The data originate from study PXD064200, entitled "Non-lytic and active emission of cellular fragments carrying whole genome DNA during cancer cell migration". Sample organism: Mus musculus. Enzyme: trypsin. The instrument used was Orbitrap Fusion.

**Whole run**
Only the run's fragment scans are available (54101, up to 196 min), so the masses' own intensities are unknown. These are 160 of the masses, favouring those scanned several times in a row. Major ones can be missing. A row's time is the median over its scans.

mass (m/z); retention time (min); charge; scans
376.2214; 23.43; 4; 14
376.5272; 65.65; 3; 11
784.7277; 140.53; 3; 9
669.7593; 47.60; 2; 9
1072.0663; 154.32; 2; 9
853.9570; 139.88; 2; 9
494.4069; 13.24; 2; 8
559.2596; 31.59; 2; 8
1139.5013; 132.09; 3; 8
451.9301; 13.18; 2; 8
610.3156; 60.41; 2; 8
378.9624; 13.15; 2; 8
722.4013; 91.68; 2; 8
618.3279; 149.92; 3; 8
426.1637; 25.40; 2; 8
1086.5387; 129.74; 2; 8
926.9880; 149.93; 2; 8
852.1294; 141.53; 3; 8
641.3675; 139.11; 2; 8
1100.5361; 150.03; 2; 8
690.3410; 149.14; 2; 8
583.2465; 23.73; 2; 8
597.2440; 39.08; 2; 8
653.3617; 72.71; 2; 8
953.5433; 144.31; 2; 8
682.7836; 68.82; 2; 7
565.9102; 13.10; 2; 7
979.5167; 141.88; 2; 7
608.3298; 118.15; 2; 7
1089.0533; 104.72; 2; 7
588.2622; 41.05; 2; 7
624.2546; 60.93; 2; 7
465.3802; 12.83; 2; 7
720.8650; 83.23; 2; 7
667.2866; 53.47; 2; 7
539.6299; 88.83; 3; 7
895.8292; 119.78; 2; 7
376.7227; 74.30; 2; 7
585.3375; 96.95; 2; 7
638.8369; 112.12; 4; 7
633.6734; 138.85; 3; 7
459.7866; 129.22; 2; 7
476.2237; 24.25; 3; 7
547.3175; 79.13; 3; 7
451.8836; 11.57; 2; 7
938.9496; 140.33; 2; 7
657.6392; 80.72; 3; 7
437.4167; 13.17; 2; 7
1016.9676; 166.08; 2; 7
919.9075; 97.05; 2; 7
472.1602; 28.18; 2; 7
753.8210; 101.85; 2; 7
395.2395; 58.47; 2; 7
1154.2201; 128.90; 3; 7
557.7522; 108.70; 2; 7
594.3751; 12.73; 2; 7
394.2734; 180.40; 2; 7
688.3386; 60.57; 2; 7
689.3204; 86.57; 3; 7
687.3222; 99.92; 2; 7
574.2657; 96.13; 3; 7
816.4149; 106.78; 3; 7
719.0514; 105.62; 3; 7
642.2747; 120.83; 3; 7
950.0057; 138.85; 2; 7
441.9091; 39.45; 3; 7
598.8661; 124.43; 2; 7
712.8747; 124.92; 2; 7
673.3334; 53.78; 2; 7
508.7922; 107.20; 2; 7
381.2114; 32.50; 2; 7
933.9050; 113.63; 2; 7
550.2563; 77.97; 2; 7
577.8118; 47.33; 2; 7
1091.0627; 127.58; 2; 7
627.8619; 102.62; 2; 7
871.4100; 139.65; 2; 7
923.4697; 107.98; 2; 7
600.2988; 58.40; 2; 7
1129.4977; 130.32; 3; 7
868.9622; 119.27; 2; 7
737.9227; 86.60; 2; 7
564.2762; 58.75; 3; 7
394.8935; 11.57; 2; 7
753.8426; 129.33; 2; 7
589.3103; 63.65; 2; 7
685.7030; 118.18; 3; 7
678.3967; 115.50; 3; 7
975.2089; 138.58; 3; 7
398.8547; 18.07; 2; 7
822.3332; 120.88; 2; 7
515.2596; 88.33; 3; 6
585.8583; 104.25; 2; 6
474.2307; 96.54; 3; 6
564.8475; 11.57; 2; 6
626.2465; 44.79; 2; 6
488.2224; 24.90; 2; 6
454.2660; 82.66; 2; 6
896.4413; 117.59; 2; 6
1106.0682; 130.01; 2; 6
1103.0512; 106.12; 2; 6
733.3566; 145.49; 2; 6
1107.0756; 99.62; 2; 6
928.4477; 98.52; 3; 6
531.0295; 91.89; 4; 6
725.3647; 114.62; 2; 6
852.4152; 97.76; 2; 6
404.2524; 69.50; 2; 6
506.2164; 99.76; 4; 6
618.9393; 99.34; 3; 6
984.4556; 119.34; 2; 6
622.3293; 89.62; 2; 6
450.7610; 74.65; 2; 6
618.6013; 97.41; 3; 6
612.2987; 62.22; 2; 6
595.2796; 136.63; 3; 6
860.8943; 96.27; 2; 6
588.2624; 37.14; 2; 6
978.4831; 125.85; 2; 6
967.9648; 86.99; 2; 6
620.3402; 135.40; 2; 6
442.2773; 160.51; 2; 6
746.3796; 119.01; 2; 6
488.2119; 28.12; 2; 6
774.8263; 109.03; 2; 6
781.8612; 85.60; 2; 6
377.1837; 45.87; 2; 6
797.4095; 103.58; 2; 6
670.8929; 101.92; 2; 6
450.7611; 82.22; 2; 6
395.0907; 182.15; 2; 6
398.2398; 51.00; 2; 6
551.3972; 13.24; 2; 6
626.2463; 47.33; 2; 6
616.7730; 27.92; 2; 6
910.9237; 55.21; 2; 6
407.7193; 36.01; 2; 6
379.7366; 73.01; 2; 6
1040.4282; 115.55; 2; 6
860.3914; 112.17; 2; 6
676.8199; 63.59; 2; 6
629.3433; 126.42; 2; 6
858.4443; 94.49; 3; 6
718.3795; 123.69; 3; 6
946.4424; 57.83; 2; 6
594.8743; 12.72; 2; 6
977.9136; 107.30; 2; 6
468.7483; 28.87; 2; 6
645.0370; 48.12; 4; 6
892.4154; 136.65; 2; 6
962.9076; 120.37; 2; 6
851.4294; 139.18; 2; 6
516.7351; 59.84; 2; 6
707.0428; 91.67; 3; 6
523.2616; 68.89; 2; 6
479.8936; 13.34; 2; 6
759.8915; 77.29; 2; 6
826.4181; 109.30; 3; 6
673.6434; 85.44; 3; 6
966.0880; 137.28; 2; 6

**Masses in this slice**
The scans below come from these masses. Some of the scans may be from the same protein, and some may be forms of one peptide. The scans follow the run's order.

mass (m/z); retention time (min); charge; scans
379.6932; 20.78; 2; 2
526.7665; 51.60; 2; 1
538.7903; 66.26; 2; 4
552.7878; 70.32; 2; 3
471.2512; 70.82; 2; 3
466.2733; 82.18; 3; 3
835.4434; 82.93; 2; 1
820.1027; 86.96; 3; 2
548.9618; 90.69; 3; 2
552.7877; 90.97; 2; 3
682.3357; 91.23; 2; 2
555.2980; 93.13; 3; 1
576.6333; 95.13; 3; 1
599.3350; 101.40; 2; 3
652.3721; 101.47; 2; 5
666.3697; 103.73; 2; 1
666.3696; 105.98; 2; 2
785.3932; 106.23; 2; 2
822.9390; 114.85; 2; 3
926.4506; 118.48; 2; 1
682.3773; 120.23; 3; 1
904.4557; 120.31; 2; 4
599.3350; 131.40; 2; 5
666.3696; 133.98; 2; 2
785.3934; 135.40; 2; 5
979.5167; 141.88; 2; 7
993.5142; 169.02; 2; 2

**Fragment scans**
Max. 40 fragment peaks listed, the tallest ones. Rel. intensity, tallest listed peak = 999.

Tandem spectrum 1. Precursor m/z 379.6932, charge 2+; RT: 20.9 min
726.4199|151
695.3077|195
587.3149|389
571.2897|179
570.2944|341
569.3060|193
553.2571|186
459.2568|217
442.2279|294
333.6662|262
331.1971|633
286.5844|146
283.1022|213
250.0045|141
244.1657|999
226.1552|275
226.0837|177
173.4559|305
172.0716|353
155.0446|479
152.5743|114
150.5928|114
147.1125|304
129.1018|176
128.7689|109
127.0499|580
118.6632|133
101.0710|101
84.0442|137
Fragment matches: imm. Q-17 84.0442, imm. Q 101.0710, y1-18 129.1018, y1 147.1125, b2-17 155.0446, b2 172.0716, y2-18 226.1552, y2 244.1657, b3-17 283.1022, y3 331.1971, y4-17 442.2279, y4 459.2568, y5-18 569.3060, y5 587.3149
Ranked matches:
1. GNQQSPK	99%
From: Fibronectin (Fn1, P11276)

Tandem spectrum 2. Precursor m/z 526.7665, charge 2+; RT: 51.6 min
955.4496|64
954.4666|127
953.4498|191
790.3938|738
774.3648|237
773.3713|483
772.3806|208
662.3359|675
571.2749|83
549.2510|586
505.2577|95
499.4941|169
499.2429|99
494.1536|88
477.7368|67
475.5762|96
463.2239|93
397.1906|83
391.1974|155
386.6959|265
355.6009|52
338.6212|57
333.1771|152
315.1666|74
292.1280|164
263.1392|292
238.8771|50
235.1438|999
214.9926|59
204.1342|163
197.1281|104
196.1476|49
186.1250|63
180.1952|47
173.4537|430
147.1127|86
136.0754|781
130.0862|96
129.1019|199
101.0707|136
Fragment matches: imm. Q 101.0707, y1-18 129.1019, y1-17 130.0862, imm. Y 136.0754, y1 147.1127, y2-18 186.1250, y2 204.1342, a2 235.1438, b2 263.1392, internal YQ 292.1280, y3-18 315.1666, y3 333.1771, y7-18^2+ 386.6959, b3 391.1974, y5 549.2510, y6 662.3359, y7-18 772.3806, y7-17 773.3713, y7 790.3938, y8 953.4498
Ranked matches:
1. VYQISEEGK	99%
From: Fibronectin (Fn1, P11276)

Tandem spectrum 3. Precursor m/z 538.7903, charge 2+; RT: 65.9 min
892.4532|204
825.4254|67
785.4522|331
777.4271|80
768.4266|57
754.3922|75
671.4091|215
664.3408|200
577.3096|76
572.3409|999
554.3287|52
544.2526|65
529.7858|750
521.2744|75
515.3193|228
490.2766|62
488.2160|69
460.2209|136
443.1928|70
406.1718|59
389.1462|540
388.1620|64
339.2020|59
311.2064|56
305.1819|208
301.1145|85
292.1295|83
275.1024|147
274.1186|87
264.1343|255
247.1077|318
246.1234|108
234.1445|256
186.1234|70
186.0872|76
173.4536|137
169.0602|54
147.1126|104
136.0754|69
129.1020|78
Fragment matches: y1-18 129.1020, imm. Y 136.0754, y1 147.1126, y2 234.1445, a2 264.1343, b2-18 274.1186, b2-17 275.1024, b2 292.1295, y3 305.1819, internal GPLA 339.2020, b3-18 388.1620, b3-17 389.1462, b3 406.1718, b4-17 488.2160, y5 515.3193, parent-18^2+ 529.7858, b5-18 544.2526, y6-18 554.3287, y6 572.3409, y7 671.4091, b7-18 754.3922, y8-17 768.4266, y8 785.4522, b8-18 825.4254
Ranked matches:
1. QYNVGPLASK	99%
From: Fibronectin (Fn1, P11276)

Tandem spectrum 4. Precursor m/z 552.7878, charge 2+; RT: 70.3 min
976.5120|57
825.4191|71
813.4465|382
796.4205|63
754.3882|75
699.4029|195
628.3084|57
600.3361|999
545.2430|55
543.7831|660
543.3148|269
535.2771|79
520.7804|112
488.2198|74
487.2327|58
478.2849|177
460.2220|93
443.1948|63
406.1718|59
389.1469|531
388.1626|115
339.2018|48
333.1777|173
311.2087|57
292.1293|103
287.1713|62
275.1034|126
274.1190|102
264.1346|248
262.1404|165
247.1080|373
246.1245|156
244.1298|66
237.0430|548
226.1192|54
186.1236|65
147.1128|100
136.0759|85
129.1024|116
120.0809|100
Compared with scan 3, this peptide measures about 27.99 Da heavier. Shared peaks include that scan's b2, b3 and y1. Shifted by that mass: that scan's y2 to 262.1404, y3 to 333.1777, y5 to 543.3148, y6 to 600.3361, y7 to 699.4029.
Fragment matches: y1-18 129.1024, imm. Y 136.0759, y1 147.1128, y2-18 244.1298, y2 262.1404, a2 264.1346, b2-18 274.1190, b2-17 275.1034, b2 292.1293, y3 333.1777, internal GPLA 339.2018, b3-18 388.1626, b3-17 389.1469, b3 406.1718, b4-18 487.2327, b4-17 488.2198, y5 543.3148, parent-18^2+ 543.7831, y6 600.3361, y7 699.4029, b7-18 754.3882, y8-17 796.4205, y8 813.4465, b8-18 825.4191, y9 976.5120
Ranked matches:
1. QYNVGPLAS(fo)K	90%
From: Fibronectin (Fn1, P11276)

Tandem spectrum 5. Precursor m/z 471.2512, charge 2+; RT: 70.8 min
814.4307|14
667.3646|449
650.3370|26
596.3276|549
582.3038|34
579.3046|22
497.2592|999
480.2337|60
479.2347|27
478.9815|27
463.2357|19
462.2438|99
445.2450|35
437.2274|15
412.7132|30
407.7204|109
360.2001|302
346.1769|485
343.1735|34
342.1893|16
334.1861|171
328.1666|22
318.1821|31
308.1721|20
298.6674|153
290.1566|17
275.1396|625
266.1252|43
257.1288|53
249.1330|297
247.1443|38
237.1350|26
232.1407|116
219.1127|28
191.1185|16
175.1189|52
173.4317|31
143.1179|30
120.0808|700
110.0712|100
Fragment matches: imm. H 110.0712, imm. F 120.0808, y1 175.1189, internal FA-28 191.1185, internal FA 219.1127, y2 232.1407, internal VH 237.1350, a2 247.1443, y4^2+ 249.1330, b2-18 257.1288, internal HQ 266.1252, b2 275.1396, y5-17^2+ 290.1566, y5^2+ 298.6674, internal AVH 308.1721, a3 318.1821, b3-18 328.1666, y6^2+ 334.1861, y3-18 342.1893, y3-17 343.1735, b3 346.1769, y3 360.2001, y7^2+ 407.7204, b4 445.2450, parent-18^2+ 462.2438, y4-17 480.2337, y4 497.2592, y5-17 579.3046, b5 582.3038, y5 596.3276, y6-17 650.3370, y6 667.3646, y7 814.4307
Ranked matches:
1. (fo)-VFAVHQGR	90%
From: Fibronectin (Fn1, P11276)

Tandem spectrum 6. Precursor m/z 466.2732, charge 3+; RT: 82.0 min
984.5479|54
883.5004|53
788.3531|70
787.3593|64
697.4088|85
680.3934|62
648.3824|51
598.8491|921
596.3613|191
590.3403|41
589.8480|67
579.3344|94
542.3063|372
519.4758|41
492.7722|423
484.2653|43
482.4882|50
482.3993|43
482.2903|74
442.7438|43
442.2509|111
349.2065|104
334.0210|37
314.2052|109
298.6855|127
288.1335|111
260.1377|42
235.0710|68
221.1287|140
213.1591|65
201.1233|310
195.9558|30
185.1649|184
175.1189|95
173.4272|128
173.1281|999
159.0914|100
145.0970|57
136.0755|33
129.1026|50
Fragment matches: imm. W 159.0914, a2 173.1281, y1 175.1189, internal VL-28 185.1649, b2 201.1233, internal VL 213.1591, internal TW-28 260.1377, internal TW 288.1335, y5^2+ 298.6855, b3 314.2052, y6^2+ 349.2065, y7^2+ 442.2509, y8-17^2+ 484.2653, y8^2+ 492.7722, y9^2+ 542.3063, y5-17 579.3344, y10-18^2+ 589.8480, y10-17^2+ 590.3403, y5 596.3613, y10^2+ 598.8491, y11^2+ 648.3824, y6 697.4088, y7 883.5004, y8 984.5479
Ranked matches:
1. TVLVTWTPPRAR	99%
From: Fibronectin (Fn1, P11276)

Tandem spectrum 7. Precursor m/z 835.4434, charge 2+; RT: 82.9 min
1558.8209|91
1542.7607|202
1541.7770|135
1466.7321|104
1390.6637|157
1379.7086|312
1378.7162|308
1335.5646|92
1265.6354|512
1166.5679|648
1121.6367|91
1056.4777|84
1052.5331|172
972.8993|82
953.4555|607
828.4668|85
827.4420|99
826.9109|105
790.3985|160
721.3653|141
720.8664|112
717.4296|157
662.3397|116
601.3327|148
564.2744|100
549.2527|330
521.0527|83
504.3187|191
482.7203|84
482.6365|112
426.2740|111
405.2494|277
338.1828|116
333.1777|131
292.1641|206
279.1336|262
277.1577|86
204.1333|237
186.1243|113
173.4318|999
Relative to scan 2, the neutral mass is about 617.35 Da heavier. Recurring here: scan 2's y2, y3, y5, y6, y7 and y8.
Fragment matches: y2-18 186.1243, y2 204.1333, b2 292.1641, y3 333.1777, b3 405.2494, internal IVNV 426.2740, b4 504.3187, y5 549.2527, b5-17 601.3327, y6 662.3397, b6 717.4296, y7 790.3985, y8 953.4555, y9 1052.5331, b9 1121.6367, y10 1166.5679, y11 1265.6354, y12 1378.7162, y12 13C 1379.7086, b12 1466.7321, y13 1541.7770
Ranked matches:
1. KYIVNVYQISEEGK	99%
From: Fibronectin (Fn1, P11276)

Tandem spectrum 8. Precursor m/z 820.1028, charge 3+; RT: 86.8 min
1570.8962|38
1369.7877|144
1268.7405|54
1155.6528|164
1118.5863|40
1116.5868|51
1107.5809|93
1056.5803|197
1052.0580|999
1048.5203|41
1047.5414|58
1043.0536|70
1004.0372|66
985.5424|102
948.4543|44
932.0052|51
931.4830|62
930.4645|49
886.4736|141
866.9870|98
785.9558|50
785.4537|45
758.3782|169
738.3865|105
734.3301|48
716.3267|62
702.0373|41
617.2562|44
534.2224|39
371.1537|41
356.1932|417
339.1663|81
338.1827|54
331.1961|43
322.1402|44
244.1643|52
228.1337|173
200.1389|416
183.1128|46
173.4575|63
Fragment matches: a2 200.1389, b2 228.1337, y2 244.1643, y3 331.1961, b3-18 338.1827, b3-17 339.1663, b3 356.1932, internal PGSE 371.1537, internal PGSEY 534.2224, y7 758.3782, y15^2+ 785.4537, y15^2+ 13C 785.9558, y16^2+ 866.9870, y8 886.4736, y9 985.5424, y20-18^2+ 1043.0536, y20^2+ 1052.0580, y10 1056.5803, y21-17^2+ 1107.5809, y11 1155.6528, y12 1268.7405, y13 1369.7877
Ranked matches:
1. NLQPGSEYTVTLVAVKGNQQSPK	99%
From: Fibronectin (Fn1, P11276)

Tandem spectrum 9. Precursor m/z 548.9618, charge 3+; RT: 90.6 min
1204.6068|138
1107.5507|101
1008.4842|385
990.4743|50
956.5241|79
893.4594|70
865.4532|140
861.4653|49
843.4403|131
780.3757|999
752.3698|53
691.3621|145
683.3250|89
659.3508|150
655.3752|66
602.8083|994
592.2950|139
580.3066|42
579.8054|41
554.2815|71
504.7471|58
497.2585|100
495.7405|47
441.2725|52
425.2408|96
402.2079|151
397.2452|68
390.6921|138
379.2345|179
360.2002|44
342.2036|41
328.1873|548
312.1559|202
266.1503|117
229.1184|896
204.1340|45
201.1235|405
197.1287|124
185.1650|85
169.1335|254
Fragment matches: internal PV-28 169.1335, internal PV 197.1287, a2 201.1235, b2 229.1184, internal PVS(fo) 312.1559, b3 328.1873, internal EVL 342.2036, y3 360.2002, y7^2+ 390.6921, internal LPVS(fo) 425.2408, b4 441.2725, y9-18^2+ 495.7405, y4 497.2585, y9^2+ 504.7471, y10^2+ 554.2815, y11^2+ 602.8083, y12^2+ 659.3508, y6 683.3250, y7 780.3757, y8 893.4594, y9-18 990.4743, y9 1008.4842, y10 1107.5507, y11 1204.6068
Ranked matches:
1. VEVLPVS(fo)LPGEHGQR	90%
From: Fibronectin (Fn1, P11276)

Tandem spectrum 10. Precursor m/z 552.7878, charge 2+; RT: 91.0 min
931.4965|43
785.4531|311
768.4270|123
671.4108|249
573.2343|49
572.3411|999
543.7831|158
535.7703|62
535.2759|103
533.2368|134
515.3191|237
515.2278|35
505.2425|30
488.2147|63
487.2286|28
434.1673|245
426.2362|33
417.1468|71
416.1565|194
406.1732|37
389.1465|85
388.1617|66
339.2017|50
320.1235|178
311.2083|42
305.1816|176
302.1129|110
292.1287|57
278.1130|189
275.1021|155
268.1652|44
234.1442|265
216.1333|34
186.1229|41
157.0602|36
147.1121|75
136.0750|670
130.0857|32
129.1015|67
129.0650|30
Against scan 3, this peptide measures about 27.99 Da heavier. The peaks in common include scan 3's y1, y2, y3, y5, y6, y7 and y8. Shifted by that mass: that scan's b2 to 320.1235, b3 to 434.1673.
Fragment matches: a1 129.0650, y1-18 129.1015, y1-17 130.0857, imm. Y 136.0750, y1 147.1121, b1 157.0602, y2-18 216.1333, y2 234.1442, internal GPL 268.1652, internal YN 278.1130, a2 292.1287, b2-18 302.1129, y3 305.1816, b2 320.1235, internal GPLA 339.2017, a3 406.1732, b3-18 416.1565, b3-17 417.1468, b3 434.1673, a4 505.2425, b4-18 515.2278, y5 515.3191, b4 533.2368, parent-18^2+ 543.7831, y6 572.3411, b5-17 573.2343, y7 671.4108, y8-17 768.4270, y8 785.4531, y9-17 931.4965
Ranked matches:
1. (fo)-QYNVGPLASK	85%
From: Fibronectin (Fn1, P11276)

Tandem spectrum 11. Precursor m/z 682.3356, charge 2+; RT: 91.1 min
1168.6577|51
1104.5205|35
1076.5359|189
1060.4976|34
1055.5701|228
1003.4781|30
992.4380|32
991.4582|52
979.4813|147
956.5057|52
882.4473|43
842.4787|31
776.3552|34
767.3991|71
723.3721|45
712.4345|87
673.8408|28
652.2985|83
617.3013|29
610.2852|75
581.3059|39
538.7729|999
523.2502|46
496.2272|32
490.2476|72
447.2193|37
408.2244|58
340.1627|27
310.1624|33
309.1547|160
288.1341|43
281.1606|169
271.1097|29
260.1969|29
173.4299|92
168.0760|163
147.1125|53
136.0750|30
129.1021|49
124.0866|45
Fragment matches: imm. Y 136.0750, b2 288.1341, y9^2+ 490.2476, y10^2+ 538.7729, y5 581.3059, y7 767.3991, b8 882.4473, y9 979.4813, y10 1076.5359
Ranked matches:
1. WTPPDSVVSGYR	85%
From: Fibronectin (Fn1, P11276)

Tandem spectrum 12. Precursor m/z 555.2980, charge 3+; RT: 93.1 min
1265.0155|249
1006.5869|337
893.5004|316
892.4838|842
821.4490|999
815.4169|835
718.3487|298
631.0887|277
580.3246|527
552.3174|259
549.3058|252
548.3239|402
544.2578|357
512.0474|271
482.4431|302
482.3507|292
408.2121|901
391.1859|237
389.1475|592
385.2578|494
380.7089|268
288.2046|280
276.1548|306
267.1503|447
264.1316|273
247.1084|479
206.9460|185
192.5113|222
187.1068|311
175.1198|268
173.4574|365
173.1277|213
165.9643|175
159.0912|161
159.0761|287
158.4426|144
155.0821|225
Fragment matches: y1 175.1198, a2 264.1316, y2 288.2046, y3 385.2578, b3-17 389.1475, b5-18 544.2578, y4 548.3239, parent-18^3+ 549.3058, y10^2+ 580.3246, y6 821.4490, y7 892.4838
Ranked matches:
1. QYNVGPLASK(cm)YPLR	75%
From: Fibronectin (Fn1, P11276), if the peptide is right

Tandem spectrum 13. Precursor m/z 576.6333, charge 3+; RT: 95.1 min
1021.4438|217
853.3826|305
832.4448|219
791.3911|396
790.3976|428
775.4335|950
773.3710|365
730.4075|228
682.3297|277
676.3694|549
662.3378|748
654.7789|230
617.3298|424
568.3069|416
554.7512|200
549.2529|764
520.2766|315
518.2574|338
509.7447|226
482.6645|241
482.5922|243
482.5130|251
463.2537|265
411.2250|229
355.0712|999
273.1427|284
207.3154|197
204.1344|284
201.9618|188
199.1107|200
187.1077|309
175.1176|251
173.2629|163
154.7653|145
Against scan 7, the neutral mass is about 58.01 Da heavier. The peaks in common include scan 7's y2, y5, y6 and y7. Moved by the same mass: scan 7's b3 to 463.2537, b6 to 775.4335.
Fragment matches: y2-17 187.1077, y2 204.1344, b3 463.2537, y9-17^2+ 518.2574, y5 549.2529, y6 662.3378, b5 676.3694, y7-17 773.3710, b6 775.4335, y7 790.3976, b13^2+ 791.3911
Ranked matches:
1. K(cm)YIVNVYQISEEGK	75%
From: Fibronectin (Fn1, P11276), if the peptide is right

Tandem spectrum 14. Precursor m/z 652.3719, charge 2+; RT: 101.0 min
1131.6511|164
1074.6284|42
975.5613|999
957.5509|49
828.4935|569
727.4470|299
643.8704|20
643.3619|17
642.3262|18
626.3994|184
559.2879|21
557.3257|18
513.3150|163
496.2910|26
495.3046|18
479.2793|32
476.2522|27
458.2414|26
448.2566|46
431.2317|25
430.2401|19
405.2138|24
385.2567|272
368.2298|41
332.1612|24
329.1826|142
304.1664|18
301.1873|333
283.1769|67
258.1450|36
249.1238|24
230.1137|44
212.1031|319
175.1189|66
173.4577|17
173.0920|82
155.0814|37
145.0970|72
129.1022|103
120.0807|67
Fragment matches: imm. F 120.0807, a2 145.0970, b2-18 155.0814, b2 173.0920, y1 175.1189, b3-18 212.1031, b3 230.1137, internal FT 249.1238, internal TGV 258.1450, a4 301.1873, internal GVF 304.1664, b4 329.1826, y3-17 368.2298, y3 385.2567, internal TGVF 405.2138, a5 448.2566, b5-18 458.2414, b5 476.2522, y8-18^2+ 479.2793, y4-18 495.3046, y4-17 496.2910, y4 513.3150, y10-18^2+ 557.3257, b6-18 559.2879, y5 626.3994, parent-18^2+ 643.3619, y6 727.4470, y7 828.4935, y8-18 957.5509, y8 975.5613, y9 1074.6284, y10 1131.6511
Ranked matches:
1. ATGVFTTLQPLR	99%
From: Fibronectin (Fn1, P11276)

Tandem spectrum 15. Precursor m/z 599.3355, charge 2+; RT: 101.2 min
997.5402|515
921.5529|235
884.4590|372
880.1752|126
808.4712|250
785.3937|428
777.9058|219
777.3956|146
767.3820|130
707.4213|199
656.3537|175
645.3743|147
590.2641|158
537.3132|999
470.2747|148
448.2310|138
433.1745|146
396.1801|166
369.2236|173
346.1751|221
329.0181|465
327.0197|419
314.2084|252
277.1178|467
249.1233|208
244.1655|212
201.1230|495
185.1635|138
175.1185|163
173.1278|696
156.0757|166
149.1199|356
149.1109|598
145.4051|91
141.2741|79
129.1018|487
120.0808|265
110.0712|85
Compared with scan 6, this peptide measures about 199.14 Da lighter. The peaks in common include that scan's b2, b3 and y1. Moved by the same mass: scan 6's y8 to 785.3937 (y6 here).
Fragment matches: a2 173.1278, y1 175.1185, b2 201.1230, b3 314.2084, y3 369.2236, y4 470.2747, y5 656.3537, y6-18 767.3820, y6 785.3937, y7 884.4590, y8 997.5402
Ranked matches:
1. TVLVT(fo)WTPPR	90%
From: Fibronectin (Fn1, P11276)

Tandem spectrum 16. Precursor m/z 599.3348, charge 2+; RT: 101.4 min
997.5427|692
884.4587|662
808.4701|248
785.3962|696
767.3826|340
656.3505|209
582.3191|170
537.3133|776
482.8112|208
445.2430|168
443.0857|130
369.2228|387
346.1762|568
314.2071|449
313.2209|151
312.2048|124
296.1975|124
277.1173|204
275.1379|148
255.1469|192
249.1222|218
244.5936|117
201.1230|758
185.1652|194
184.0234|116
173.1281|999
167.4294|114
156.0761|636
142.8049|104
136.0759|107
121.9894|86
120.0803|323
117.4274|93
Same precursor as scan 15 and at about the same time. Shared peaks include that scan's b2, b3, y3, y5, y6, y7 and y8.
Fragment matches: a2 173.1281, b2 201.1230, y2-17 255.1469, b3-18 296.1975, b3 314.2071, y3 369.2228, y5 656.3505, y6-18 767.3826, y6 785.3962, y7 884.4587, y8 997.5427
Ranked matches:
1. TVLVT(fo)WTPPR	90%
From: Fibronectin (Fn1, P11276)

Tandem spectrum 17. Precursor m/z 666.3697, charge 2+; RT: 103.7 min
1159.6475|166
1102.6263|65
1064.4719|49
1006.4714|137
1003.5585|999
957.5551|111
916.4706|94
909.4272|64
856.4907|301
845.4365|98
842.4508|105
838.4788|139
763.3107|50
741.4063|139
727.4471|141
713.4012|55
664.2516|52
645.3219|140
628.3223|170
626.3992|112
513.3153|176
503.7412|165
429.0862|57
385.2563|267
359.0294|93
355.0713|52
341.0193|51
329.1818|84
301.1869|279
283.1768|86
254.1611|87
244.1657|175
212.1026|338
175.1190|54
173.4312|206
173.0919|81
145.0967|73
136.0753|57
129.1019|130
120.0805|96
Compared with scan 14, the neutral mass is about 28.00 Da heavier. Recurring here: that scan's b2, b4, y1, y3, y4, y5 and y6. Shifted by that mass: that scan's y7 to 856.4907, y8 to 1003.5585, y9 to 1102.6263, y10 to 1159.6475.
Fragment matches: imm. F 120.0805, a2 145.0967, b2 173.0919, y1 175.1190, b3-18 212.1026, a4 301.1869, b4 329.1818, y3 385.2563, y4 513.3153, y5 626.3992, y6 727.4471, y7-18 838.4788, y7 856.4907, y8 1003.5585, y9 1102.6263, y10 1159.6475
Ranked matches:
1. ATGVFT(fo)TLQPLR	90%
From: Fibronectin (Fn1, P11276)

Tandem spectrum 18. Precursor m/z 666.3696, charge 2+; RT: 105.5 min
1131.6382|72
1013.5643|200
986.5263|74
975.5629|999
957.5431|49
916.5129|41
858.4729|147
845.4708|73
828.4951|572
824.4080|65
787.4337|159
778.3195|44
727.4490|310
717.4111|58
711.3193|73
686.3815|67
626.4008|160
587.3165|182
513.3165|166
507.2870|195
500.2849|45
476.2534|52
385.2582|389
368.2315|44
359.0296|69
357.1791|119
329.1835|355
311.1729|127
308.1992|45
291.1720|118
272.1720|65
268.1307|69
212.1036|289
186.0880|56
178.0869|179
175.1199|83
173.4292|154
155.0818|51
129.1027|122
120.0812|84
Fragment matches: imm. F 120.0812, y1 175.1199, a4 329.1835, b4 357.1791, y3-17 368.2315, y3 385.2582, y4 513.3165, y5 626.4008, y6 727.4490, y7 828.4951, y8-18 957.5431, y8 975.5629
Ranked matches:
1. (fo)-ATGVFTTLQPLR	35%
2. AT(fo)GVFTTLQPLR	5%
From: Fibronectin (Fn1, P11276), if the peptide is right

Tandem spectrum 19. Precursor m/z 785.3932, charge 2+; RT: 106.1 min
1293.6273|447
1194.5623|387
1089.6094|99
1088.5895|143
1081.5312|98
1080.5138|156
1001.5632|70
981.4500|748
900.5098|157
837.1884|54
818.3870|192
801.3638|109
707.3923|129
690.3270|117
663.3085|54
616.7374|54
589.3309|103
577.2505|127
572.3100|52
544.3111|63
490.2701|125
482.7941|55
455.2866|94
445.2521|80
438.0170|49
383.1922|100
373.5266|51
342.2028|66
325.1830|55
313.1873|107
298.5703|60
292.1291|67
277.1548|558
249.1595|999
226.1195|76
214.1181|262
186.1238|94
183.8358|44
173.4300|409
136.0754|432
Fragment matches: imm. Y 136.0754, y2-18 186.1238, internal VN 214.1181, a2 249.1595, b2 277.1548, internal YQ 292.1291, internal VNV 313.1873, b4 490.2701, b5-17 572.3100, y5 577.2505, b5 589.3309, y6 690.3270, y7-17 801.3638, y7 818.3870, y8 981.4500, y9 1080.5138, y10 1194.5623, y11 1293.6273
Ranked matches:
1. YIVNVYQIS(fo)EEGK	85%
From: Fibronectin (Fn1, P11276)

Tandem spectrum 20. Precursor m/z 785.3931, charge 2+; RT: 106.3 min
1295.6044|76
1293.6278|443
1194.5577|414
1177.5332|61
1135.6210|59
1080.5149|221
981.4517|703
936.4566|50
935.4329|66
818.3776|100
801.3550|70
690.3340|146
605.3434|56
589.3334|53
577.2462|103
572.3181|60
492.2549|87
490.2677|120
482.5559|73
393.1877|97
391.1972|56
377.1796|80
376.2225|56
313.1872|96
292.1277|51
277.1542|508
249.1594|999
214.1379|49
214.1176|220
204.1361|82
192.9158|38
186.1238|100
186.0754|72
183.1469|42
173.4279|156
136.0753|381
Same precursor as scan 19 and at about the same time. Shared peaks include scan 19's b5, y5, y6, y7, y8, y9, y10 and y11.
Fragment matches: imm. Y 136.0753, y2-18 186.1238, y2 204.1361, internal VN 214.1176, a2 249.1594, b2 277.1542, internal YQ 292.1277, internal VNV 313.1872, b3 376.2225, internal NVY 377.1796, internal VYQ 391.1972, b4 490.2677, y5 577.2462, b5 589.3334, y6 690.3340, y7-17 801.3550, y7 818.3776, y8 981.4517, y9 1080.5149, y10-17 1177.5332, y10 1194.5577, y11 1293.6278
Ranked matches:
1. YIVNVYQIS(fo)EEGK	85%
From: Fibronectin (Fn1, P11276)

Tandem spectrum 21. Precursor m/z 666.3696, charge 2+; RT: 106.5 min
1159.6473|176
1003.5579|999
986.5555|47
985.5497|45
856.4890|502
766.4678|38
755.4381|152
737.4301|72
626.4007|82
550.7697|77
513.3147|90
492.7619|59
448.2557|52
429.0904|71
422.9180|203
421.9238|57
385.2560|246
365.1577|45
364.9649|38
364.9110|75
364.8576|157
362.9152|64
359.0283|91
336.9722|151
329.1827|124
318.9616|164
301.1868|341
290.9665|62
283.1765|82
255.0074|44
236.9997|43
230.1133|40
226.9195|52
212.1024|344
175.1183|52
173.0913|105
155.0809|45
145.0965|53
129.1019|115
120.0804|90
Same precursor as scan 17, but 3 min later. A modification may sit on another residue here, which would move the fragments between the two sites. Recurring here: that scan's b4, y1, y3, y4, y5, y7, y8 and y10.
Fragment matches: imm. F 120.0804, a2 145.0965, b2-18 155.0809, b2 173.0913, y1 175.1183, b3-18 212.1024, b3 230.1133, a4 301.1868, b4 329.1827, y3 385.2560, y4 513.3147, y5 626.4007, y6-18 737.4301, y6 755.4381, y7 856.4890, y8-18 985.5497, y8-18 13C 986.5555, y8 1003.5579, y10 1159.6473
Ranked matches:
1. ATGVFTT(fo)LQPLR	90%
From: Fibronectin (Fn1, P11276)

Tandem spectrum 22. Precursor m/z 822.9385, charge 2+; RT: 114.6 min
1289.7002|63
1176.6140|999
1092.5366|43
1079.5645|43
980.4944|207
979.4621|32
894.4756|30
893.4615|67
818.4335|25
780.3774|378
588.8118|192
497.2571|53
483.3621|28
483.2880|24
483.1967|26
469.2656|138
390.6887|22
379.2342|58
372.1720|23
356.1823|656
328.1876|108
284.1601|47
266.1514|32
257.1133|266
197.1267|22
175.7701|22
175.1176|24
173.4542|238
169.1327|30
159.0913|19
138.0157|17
The same neutral mass as scan 9, in a different charge state, but 24 min later. A modification may sit on another residue here, which would move the fragments between the two sites. Shared peaks include scan 9's y4, y7, y7^2+ and y8.
Fragment matches: internal PV-28 169.1327, y1 175.1176, internal PV 197.1267, b2 257.1133, internal PVS-18 266.1514, internal PVS 284.1601, a3 328.1876, b3 356.1823, y7^2+ 390.6887, b4 469.2656, y4 497.2571, y11^2+ 588.8118, y7 780.3774, y8 893.4615, y9 980.4944, y10 1079.5645, y11 1176.6140, y12 1289.7002
Ranked matches:
1. (fo)-VEVLPVSLPGEHGQR	90%
From: Fibronectin (Fn1, P11276)

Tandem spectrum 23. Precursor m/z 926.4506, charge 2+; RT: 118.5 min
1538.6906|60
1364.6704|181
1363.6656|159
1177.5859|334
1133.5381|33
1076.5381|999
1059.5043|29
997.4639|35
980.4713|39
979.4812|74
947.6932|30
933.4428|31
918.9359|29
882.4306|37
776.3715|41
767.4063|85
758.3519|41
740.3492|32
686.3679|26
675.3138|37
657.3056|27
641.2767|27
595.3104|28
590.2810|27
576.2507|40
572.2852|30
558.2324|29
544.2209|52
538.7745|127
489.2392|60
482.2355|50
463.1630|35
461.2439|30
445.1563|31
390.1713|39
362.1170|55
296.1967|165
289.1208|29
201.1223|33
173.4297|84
Fragment matches: -
Ranked matches: none found

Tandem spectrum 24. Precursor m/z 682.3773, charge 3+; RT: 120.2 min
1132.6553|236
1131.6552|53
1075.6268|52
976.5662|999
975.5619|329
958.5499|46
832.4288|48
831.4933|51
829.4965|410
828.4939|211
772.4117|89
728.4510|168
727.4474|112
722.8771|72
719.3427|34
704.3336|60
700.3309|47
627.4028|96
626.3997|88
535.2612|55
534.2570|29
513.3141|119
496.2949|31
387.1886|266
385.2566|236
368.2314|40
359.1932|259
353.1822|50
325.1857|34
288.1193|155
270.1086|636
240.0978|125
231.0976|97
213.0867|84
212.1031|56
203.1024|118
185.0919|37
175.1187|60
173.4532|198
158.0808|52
Fragment matches: y1 175.1187, y3-17 368.2314, y3 385.2566, y4 513.3141, y5 626.3997, y5 13C 627.4028, y6 727.4474, y6 13C 728.4510, y7 828.4939, y7 13C 829.4965, y8 975.5619, y8 13C 976.5662, y10 1131.6552, y10 13C 1132.6553
Ranked matches:
1. GNQQSPKATGVFTTLQPLR selected as M+2	80%
2. GN(deam)QQSPKATGVFTTLQPLR selected as M+1	5%
From: Fibronectin (Fn1, P11276)

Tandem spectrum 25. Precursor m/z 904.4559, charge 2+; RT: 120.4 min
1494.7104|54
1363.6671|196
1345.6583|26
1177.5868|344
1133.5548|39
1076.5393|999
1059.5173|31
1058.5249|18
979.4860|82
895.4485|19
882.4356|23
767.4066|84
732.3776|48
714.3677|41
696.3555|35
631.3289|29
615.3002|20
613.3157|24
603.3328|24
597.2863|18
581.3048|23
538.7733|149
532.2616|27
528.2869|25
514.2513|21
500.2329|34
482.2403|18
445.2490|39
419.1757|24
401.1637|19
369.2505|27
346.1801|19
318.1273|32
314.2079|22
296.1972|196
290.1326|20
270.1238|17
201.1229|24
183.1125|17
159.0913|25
Against scan 11, this peptide measures about 444.24 Da heavier. Shared peaks include scan 11's y5, y7, y9, y10 and y10^2+. Shifted by that mass: that scan's b2 to 732.3776 (b6 here).
Fragment matches: imm. W 159.0913, b2-18 183.1125, b2 201.1229, internal MW-28 290.1326, b3-18 296.1972, b3 314.2079, internal MW 318.1273, internal TIM 346.1801, internal MWT-18 401.1637, internal MWT 419.1757, b4 445.2490, y4 482.2403, internal TIMW 532.2616, y10^2+ 538.7733, y5 581.3048, a5 603.3328, b5-18 613.3157, b5 631.3289, b6-18 714.3677, b6 732.3776, y7 767.4066, y8 882.4356, parent-18^2+ 895.4485, y9 979.4860, y10-18 1058.5249, y10-17 1059.5173, y10 1076.5393, y11 1177.5868, y12-18 1345.6583, y12 1363.6671, y13 1494.7104
Ranked matches:
1. VTIMWTPPDSVVSGYR	99%
From: Fibronectin (Fn1, P11276)

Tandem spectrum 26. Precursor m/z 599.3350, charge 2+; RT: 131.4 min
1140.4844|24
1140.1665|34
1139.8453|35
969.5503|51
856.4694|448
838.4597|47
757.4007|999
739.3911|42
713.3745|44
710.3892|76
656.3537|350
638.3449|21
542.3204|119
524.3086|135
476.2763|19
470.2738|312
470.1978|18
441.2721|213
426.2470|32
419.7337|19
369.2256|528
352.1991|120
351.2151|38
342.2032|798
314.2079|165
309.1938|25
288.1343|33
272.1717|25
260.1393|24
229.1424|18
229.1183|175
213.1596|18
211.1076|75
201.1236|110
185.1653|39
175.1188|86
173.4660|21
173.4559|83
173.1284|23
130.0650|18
The same precursor as scan 15, but 30 min later. A modification may sit on another residue here, which would move the fragments between the two sites. Recurring here: scan 15's y1, y3, y4 and y5.
Fragment matches: y1 175.1188, internal VL-28 185.1653, a2 201.1236, b2-18 211.1076, internal VL 213.1596, b2 229.1183, internal TW-28 260.1393, y2 272.1717, internal TW 288.1343, a3 314.2079, b3 342.2032, y3-18 351.2151, y3-17 352.1991, y3 369.2256, y7-18^2+ 419.7337, b4 441.2721, y4 470.2738, y8-18^2+ 476.2763, b5-18 524.3086, b5 542.3204, y5-18 638.3449, y5 656.3537, b6-18 710.3892, y6-18 739.3911, y6 757.4007, y7-18 838.4597, y7 856.4694, y8 969.5503
Ranked matches:
1. (fo)-TVLVTWTPPR	90%
From: Fibronectin (Fn1, P11276)

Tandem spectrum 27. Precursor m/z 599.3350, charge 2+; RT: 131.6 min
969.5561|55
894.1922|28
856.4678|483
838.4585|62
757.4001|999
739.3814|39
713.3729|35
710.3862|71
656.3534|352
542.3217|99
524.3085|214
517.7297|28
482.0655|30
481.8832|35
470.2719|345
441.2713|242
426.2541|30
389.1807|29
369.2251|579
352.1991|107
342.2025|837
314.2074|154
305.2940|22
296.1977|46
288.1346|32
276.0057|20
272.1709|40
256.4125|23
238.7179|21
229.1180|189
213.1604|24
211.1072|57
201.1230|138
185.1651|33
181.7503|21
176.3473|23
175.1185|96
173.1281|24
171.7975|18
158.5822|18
Same precursor as scan 26 and at about the same time. The peaks in common include that scan's y1, y2, y3, y4, y5, y6, y7 and y8.
Fragment matches: y1 175.1185, internal VL-28 185.1651, a2 201.1230, b2-18 211.1072, internal VL 213.1604, b2 229.1180, y2 272.1709, internal TW 288.1346, a3 314.2074, b3 342.2025, y3-17 352.1991, y3 369.2251, internal TWT 389.1807, b4 441.2713, y4 470.2719, b5-18 524.3085, b5 542.3217, y5 656.3534, b6-18 710.3862, y6-18 739.3814, y6 757.4001, y7-18 838.4585, y7 856.4678, y8 969.5561
Ranked matches:
1. (fo)-TVLVTWTPPR	90%
From: Fibronectin (Fn1, P11276)

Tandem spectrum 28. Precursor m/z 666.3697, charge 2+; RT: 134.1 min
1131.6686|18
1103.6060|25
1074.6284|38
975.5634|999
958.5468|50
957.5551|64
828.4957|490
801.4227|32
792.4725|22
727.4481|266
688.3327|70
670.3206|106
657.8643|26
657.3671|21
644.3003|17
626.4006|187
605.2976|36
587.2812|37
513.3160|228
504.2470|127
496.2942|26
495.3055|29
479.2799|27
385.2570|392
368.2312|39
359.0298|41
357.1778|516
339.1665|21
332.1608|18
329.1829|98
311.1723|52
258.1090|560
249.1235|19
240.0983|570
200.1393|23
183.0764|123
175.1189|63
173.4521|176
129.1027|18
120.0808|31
Same precursor as scan 17, but 30 min later. A modification may sit on another residue here, which would move the fragments between the two sites. Recurring here: that scan's y1, y3, y4, y5 and y6.
Fragment matches: imm. F 120.0808, y1 175.1189, b2-18 183.0764, b3-18 240.0983, internal FT 249.1235, b3 258.1090, a4 329.1829, b4-18 339.1665, b4 357.1778, y3-17 368.2312, y3 385.2570, y8-18^2+ 479.2799, y4-18 495.3055, y4-17 496.2942, b5 504.2470, y4 513.3160, b6-18 587.2812, b6 605.2976, y5 626.4006, parent-18^2+ 657.3671, parent-17^2+ 657.8643, b7-18 688.3327, y6 727.4481, b8-18 801.4227, y7 828.4957, y8-18 957.5551, y8-17 958.5468, y8 975.5634, y9 1074.6284
Ranked matches:
1. (fo)-ATGVFTTLQPLR	90%
From: Fibronectin (Fn1, P11276)

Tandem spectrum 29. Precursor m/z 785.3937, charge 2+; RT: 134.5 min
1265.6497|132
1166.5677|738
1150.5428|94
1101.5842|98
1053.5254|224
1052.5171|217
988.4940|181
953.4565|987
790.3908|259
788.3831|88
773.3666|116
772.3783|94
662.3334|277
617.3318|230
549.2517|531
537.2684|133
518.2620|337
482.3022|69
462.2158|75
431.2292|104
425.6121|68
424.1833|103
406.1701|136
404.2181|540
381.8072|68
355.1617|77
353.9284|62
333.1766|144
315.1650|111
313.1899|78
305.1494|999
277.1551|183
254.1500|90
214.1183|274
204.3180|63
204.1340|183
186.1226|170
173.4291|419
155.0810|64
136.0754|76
Relative to scan 7, this peptide measures about 100.10 Da lighter. Recurring here: scan 7's y3, y5, y6, y7, y8, y9, y10 and y11. Moved by the same mass: scan 7's b3 to 305.1494 (b2 here), b4 to 404.2181 (b3 here), b6 to 617.3318 (b5 here).
Fragment matches: imm. Y 136.0754, y2-18 186.1226, y2 204.1340, internal VN 214.1183, a2 277.1551, b2 305.1494, y3-18 315.1650, y3 333.1766, b3 404.2181, y4 462.2158, b4 518.2620, y5 549.2517, b5 617.3318, y6 662.3334, y7-18 772.3783, y7-17 773.3666, y7 790.3908, y8 953.4565, y9 1052.5171, y9 13C 1053.5254, y10 1166.5677, y11 1265.6497
Ranked matches:
1. (fo)-YIVNVYQISEEGK	90%
From: Fibronectin (Fn1, P11276)

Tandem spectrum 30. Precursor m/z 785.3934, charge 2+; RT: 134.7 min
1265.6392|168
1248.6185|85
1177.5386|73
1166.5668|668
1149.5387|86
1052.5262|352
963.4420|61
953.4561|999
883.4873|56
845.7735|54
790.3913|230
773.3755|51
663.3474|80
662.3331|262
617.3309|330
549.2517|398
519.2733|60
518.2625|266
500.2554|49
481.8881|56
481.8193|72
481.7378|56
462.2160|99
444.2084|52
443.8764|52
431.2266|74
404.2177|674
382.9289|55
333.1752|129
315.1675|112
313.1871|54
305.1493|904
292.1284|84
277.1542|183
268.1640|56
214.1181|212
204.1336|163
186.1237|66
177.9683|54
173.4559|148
Same precursor as scan 29 and at about the same time. Shared peaks include that scan's y4, y5, y6, y7, y8, y9, y10 and y11.
Fragment matches: y2-18 186.1237, y2 204.1336, internal VN 214.1181, a2 277.1542, internal YQ 292.1284, b2 305.1493, internal VNV 313.1871, y3-18 315.1675, y3 333.1752, b3 404.2177, y4-18 444.2084, y4 462.2160, b4-18 500.2554, b4 518.2625, y5 549.2517, b5 617.3309, y6 662.3331, y7-17 773.3755, y7 790.3913, y8 953.4561, y9 1052.5262, y10-17 1149.5387, y10 1166.5668, y11-17 1248.6185, y11 1265.6392
Ranked matches:
1. (fo)-YIVNVYQISEEGK	90%
From: Fibronectin (Fn1, P11276)

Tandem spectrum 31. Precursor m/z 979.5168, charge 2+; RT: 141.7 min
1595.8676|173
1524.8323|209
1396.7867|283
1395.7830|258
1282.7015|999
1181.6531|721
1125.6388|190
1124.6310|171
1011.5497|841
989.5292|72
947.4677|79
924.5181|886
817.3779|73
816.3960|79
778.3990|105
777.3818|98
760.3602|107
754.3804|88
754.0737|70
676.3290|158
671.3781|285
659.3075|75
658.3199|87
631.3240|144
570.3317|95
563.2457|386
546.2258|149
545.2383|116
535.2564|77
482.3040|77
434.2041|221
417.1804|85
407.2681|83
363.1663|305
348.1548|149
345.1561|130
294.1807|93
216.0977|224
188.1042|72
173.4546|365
Fragment matches: a2 188.1042, b2 216.0977, y2 294.1807, b3-18 345.1561, internal FAE 348.1548, b3 363.1663, y3 407.2681, b4-17 417.1804, b4 434.2041, b5-18 545.2383, b5-17 546.2258, b5 563.2457, y4 570.3317, b6-18 658.3199, b6-17 659.3075, y5 671.3781, b6 676.3290, b7-17 760.3602, b7 777.3818, b8-18 816.3960, b8-17 817.3779, y8 924.5181, y9 1011.5497, y10 1124.6310, y10 13C 1125.6388, y11 1181.6531, y12 1282.7015, y13 1395.7830, y13 13C 1396.7867, y14 1524.8323, y15 1595.8676
Ranked matches:
1. NTFAEITGLSPGVTYLFK	99%
From: Fibronectin (Fn1, P11276)

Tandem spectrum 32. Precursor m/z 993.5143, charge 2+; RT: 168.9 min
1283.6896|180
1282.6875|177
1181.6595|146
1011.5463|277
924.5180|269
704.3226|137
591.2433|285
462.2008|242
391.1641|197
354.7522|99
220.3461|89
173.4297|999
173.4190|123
Fragment matches: b3 391.1641, b4 462.2008, b5 591.2433, b6 704.3226, y8 924.5180, y9 1011.5463, y11 1181.6595, y12 1282.6875, y12 13C 1283.6896
Ranked matches:
1. (fo)-NTFAEITGLSPGVTYLFK	35%
From: Fibronectin (Fn1, P11276), if the peptide is right

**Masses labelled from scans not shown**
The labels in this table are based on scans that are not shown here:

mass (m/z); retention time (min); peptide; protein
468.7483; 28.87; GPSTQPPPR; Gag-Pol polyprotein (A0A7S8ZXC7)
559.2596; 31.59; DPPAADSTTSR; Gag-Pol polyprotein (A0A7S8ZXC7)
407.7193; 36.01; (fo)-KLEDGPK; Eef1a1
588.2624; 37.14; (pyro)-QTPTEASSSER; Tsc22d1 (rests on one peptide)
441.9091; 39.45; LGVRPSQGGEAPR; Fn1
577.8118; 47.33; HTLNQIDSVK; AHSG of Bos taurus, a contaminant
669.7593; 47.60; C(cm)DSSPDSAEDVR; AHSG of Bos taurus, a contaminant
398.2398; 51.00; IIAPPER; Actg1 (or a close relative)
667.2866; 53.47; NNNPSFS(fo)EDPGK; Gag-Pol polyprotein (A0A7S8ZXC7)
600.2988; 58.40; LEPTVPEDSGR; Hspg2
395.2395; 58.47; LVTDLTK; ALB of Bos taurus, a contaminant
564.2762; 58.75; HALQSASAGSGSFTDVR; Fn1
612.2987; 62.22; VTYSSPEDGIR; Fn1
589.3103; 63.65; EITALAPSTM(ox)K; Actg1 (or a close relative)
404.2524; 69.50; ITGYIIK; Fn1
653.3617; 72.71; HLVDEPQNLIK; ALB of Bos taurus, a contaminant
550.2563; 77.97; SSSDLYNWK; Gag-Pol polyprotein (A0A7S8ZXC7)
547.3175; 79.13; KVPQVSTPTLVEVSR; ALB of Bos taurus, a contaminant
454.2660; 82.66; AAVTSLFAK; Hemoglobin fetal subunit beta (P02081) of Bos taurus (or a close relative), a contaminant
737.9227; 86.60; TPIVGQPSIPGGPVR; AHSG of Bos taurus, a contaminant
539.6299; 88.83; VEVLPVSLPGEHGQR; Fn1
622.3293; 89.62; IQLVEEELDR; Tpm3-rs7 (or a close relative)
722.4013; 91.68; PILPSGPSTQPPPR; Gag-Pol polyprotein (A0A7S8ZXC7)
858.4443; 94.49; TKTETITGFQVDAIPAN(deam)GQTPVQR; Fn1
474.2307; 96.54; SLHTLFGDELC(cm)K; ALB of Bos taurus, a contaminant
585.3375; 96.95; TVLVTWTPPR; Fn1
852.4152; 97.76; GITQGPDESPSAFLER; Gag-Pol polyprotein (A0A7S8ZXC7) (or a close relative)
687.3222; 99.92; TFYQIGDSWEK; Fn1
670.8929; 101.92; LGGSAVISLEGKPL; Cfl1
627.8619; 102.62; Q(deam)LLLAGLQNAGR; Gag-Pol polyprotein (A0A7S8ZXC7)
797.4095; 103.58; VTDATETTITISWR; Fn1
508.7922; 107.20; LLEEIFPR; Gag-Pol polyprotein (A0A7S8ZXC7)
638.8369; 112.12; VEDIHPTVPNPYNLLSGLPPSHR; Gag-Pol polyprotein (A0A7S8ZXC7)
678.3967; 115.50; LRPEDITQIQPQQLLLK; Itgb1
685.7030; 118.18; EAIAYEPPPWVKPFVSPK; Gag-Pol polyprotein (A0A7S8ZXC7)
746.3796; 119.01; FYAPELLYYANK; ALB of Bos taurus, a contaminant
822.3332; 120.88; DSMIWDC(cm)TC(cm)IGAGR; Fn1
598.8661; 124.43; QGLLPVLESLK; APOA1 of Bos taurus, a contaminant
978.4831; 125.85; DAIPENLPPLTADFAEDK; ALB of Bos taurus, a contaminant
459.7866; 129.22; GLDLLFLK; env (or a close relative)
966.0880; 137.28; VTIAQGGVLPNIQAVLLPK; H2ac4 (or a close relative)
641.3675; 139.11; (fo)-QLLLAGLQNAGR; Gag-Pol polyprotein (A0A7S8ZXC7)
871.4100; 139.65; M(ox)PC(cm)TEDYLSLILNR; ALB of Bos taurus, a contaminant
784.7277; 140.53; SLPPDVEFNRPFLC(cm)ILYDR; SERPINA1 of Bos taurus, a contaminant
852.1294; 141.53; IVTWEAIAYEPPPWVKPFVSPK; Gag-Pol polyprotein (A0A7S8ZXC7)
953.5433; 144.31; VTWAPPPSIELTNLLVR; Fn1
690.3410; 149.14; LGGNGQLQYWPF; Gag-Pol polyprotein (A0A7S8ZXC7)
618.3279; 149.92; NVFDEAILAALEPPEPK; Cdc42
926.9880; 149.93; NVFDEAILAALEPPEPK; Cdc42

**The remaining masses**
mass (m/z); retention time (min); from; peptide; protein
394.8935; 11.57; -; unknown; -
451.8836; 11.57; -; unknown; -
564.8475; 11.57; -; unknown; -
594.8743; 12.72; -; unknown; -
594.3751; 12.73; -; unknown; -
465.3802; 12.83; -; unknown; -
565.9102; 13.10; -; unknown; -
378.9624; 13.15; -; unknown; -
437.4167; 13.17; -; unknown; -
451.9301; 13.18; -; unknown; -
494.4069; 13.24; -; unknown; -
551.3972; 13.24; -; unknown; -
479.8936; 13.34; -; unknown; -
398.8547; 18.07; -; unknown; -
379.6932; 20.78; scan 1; GNQQSPK; Fn1
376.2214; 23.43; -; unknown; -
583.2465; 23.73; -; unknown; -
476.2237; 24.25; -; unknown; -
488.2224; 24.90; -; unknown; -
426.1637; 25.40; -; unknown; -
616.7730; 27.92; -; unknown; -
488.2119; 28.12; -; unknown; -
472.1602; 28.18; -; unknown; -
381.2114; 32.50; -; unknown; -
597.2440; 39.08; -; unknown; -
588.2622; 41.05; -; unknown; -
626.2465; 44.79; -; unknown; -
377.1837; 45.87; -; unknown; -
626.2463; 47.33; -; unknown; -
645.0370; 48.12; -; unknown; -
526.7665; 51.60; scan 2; VYQISEEGK; Fn1
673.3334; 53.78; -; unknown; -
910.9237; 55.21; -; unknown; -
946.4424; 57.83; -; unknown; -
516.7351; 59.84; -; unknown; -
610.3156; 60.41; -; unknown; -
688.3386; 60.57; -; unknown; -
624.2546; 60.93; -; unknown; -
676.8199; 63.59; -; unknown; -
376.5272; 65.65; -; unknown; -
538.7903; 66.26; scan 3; QYNVGPLASK; Fn1
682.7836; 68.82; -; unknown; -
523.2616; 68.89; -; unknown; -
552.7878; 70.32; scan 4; QYNVGPLAS(fo)K; Fn1
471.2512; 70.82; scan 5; (fo)-VFAVHQGR; Fn1
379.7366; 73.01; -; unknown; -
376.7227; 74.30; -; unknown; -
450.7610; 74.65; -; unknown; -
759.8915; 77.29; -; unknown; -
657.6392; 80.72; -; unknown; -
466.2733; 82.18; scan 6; TVLVTWTPPRAR; Fn1
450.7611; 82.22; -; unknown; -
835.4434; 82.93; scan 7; KYIVNVYQISEEGK; Fn1
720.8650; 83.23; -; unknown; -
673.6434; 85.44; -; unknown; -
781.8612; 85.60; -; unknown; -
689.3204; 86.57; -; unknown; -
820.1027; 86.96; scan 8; NLQPGSEYTVTLVAVKGNQQSPK; Fn1
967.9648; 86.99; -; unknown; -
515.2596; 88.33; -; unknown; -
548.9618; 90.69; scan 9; VEVLPVS(fo)LPGEHGQR; Fn1
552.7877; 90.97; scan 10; (fo)-QYNVGPLASK; Fn1
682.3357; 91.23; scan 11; WTPPDSVVSGYR; Fn1
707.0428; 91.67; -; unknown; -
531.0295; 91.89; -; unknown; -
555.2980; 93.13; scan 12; QYNVGPLASK(cm)YPLR (uncertain); Fn1, if the peptide is right
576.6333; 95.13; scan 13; K(cm)YIVNVYQISEEGK (uncertain); Fn1, if the peptide is right
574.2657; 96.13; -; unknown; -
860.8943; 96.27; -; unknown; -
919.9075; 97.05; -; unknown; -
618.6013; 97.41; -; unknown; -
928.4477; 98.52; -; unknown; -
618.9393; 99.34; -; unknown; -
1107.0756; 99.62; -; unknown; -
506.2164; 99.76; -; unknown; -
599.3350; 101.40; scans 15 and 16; TVLVT(fo)WTPPR; Fn1
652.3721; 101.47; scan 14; ATGVFTTLQPLR; Fn1
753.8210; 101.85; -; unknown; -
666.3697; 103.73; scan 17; ATGVFT(fo)TLQPLR; Fn1
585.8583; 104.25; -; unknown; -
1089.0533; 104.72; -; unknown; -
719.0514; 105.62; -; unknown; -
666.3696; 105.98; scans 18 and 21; ATGVFTT(fo)LQPLR; Fn1
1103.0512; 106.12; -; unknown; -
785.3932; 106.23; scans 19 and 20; YIVNVYQIS(fo)EEGK; Fn1
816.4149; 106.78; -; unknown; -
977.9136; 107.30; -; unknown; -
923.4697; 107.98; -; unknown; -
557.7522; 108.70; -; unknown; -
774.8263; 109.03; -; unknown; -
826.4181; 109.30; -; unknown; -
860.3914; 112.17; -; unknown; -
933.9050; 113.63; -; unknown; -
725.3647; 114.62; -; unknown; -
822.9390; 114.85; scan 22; (fo)-VEVLPVSLPGEHGQR; Fn1
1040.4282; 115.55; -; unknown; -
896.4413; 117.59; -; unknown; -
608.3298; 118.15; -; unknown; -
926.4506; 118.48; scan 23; unknown; -
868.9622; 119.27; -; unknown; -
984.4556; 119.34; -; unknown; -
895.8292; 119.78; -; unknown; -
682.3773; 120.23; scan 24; GNQQSPKATGVFTTLQPLR selected as M+2 (uncertain); Fn1
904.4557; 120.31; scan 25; VTIMWTPPDSVVSGYR; Fn1
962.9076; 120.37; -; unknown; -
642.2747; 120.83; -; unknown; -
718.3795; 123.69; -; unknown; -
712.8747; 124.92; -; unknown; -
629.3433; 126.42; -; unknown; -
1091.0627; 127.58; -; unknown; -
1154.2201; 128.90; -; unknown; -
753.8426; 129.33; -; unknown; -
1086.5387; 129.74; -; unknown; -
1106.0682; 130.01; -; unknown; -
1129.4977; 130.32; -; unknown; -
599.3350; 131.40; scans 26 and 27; (fo)-TVLVTWTPPR; Fn1
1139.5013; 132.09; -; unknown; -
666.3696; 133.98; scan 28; (fo)-ATGVFTTLQPLR; Fn1
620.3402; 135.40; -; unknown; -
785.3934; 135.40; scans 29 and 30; (fo)-YIVNVYQISEEGK; Fn1
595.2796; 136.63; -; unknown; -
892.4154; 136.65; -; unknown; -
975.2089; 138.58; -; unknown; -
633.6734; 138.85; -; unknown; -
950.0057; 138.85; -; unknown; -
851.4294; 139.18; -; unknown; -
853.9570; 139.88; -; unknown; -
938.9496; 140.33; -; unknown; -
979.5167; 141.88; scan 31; NTFAEITGLSPGVTYLFK; Fn1
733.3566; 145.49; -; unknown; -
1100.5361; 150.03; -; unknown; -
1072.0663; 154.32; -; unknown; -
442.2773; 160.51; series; likely a PEG-type polymer or detergent, in a series with steps of C2H4O; -
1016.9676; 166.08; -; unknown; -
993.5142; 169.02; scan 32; (fo)-NTFAEITGLSPGVTYLFK (only a guess); Fn1, if the peptide is right
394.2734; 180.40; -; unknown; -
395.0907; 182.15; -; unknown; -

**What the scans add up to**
- Scans 1, 2, 3, 4, 5, 6, 7, 8, 9, 10, 11, 14, 15, 16, 17, 19, 20, 21, 22, 24, 25, 26, 27, 28, 29, 30 and 31: 15 peptides of Fibronectin (Fn1, P11276). These scans cover residues 784-797, 922-952, 958-983, 1011-1022, 1040-1049 and 1054-1088 of its 2477 residues. Scans 12, 13, 18 and 32 may belong here too.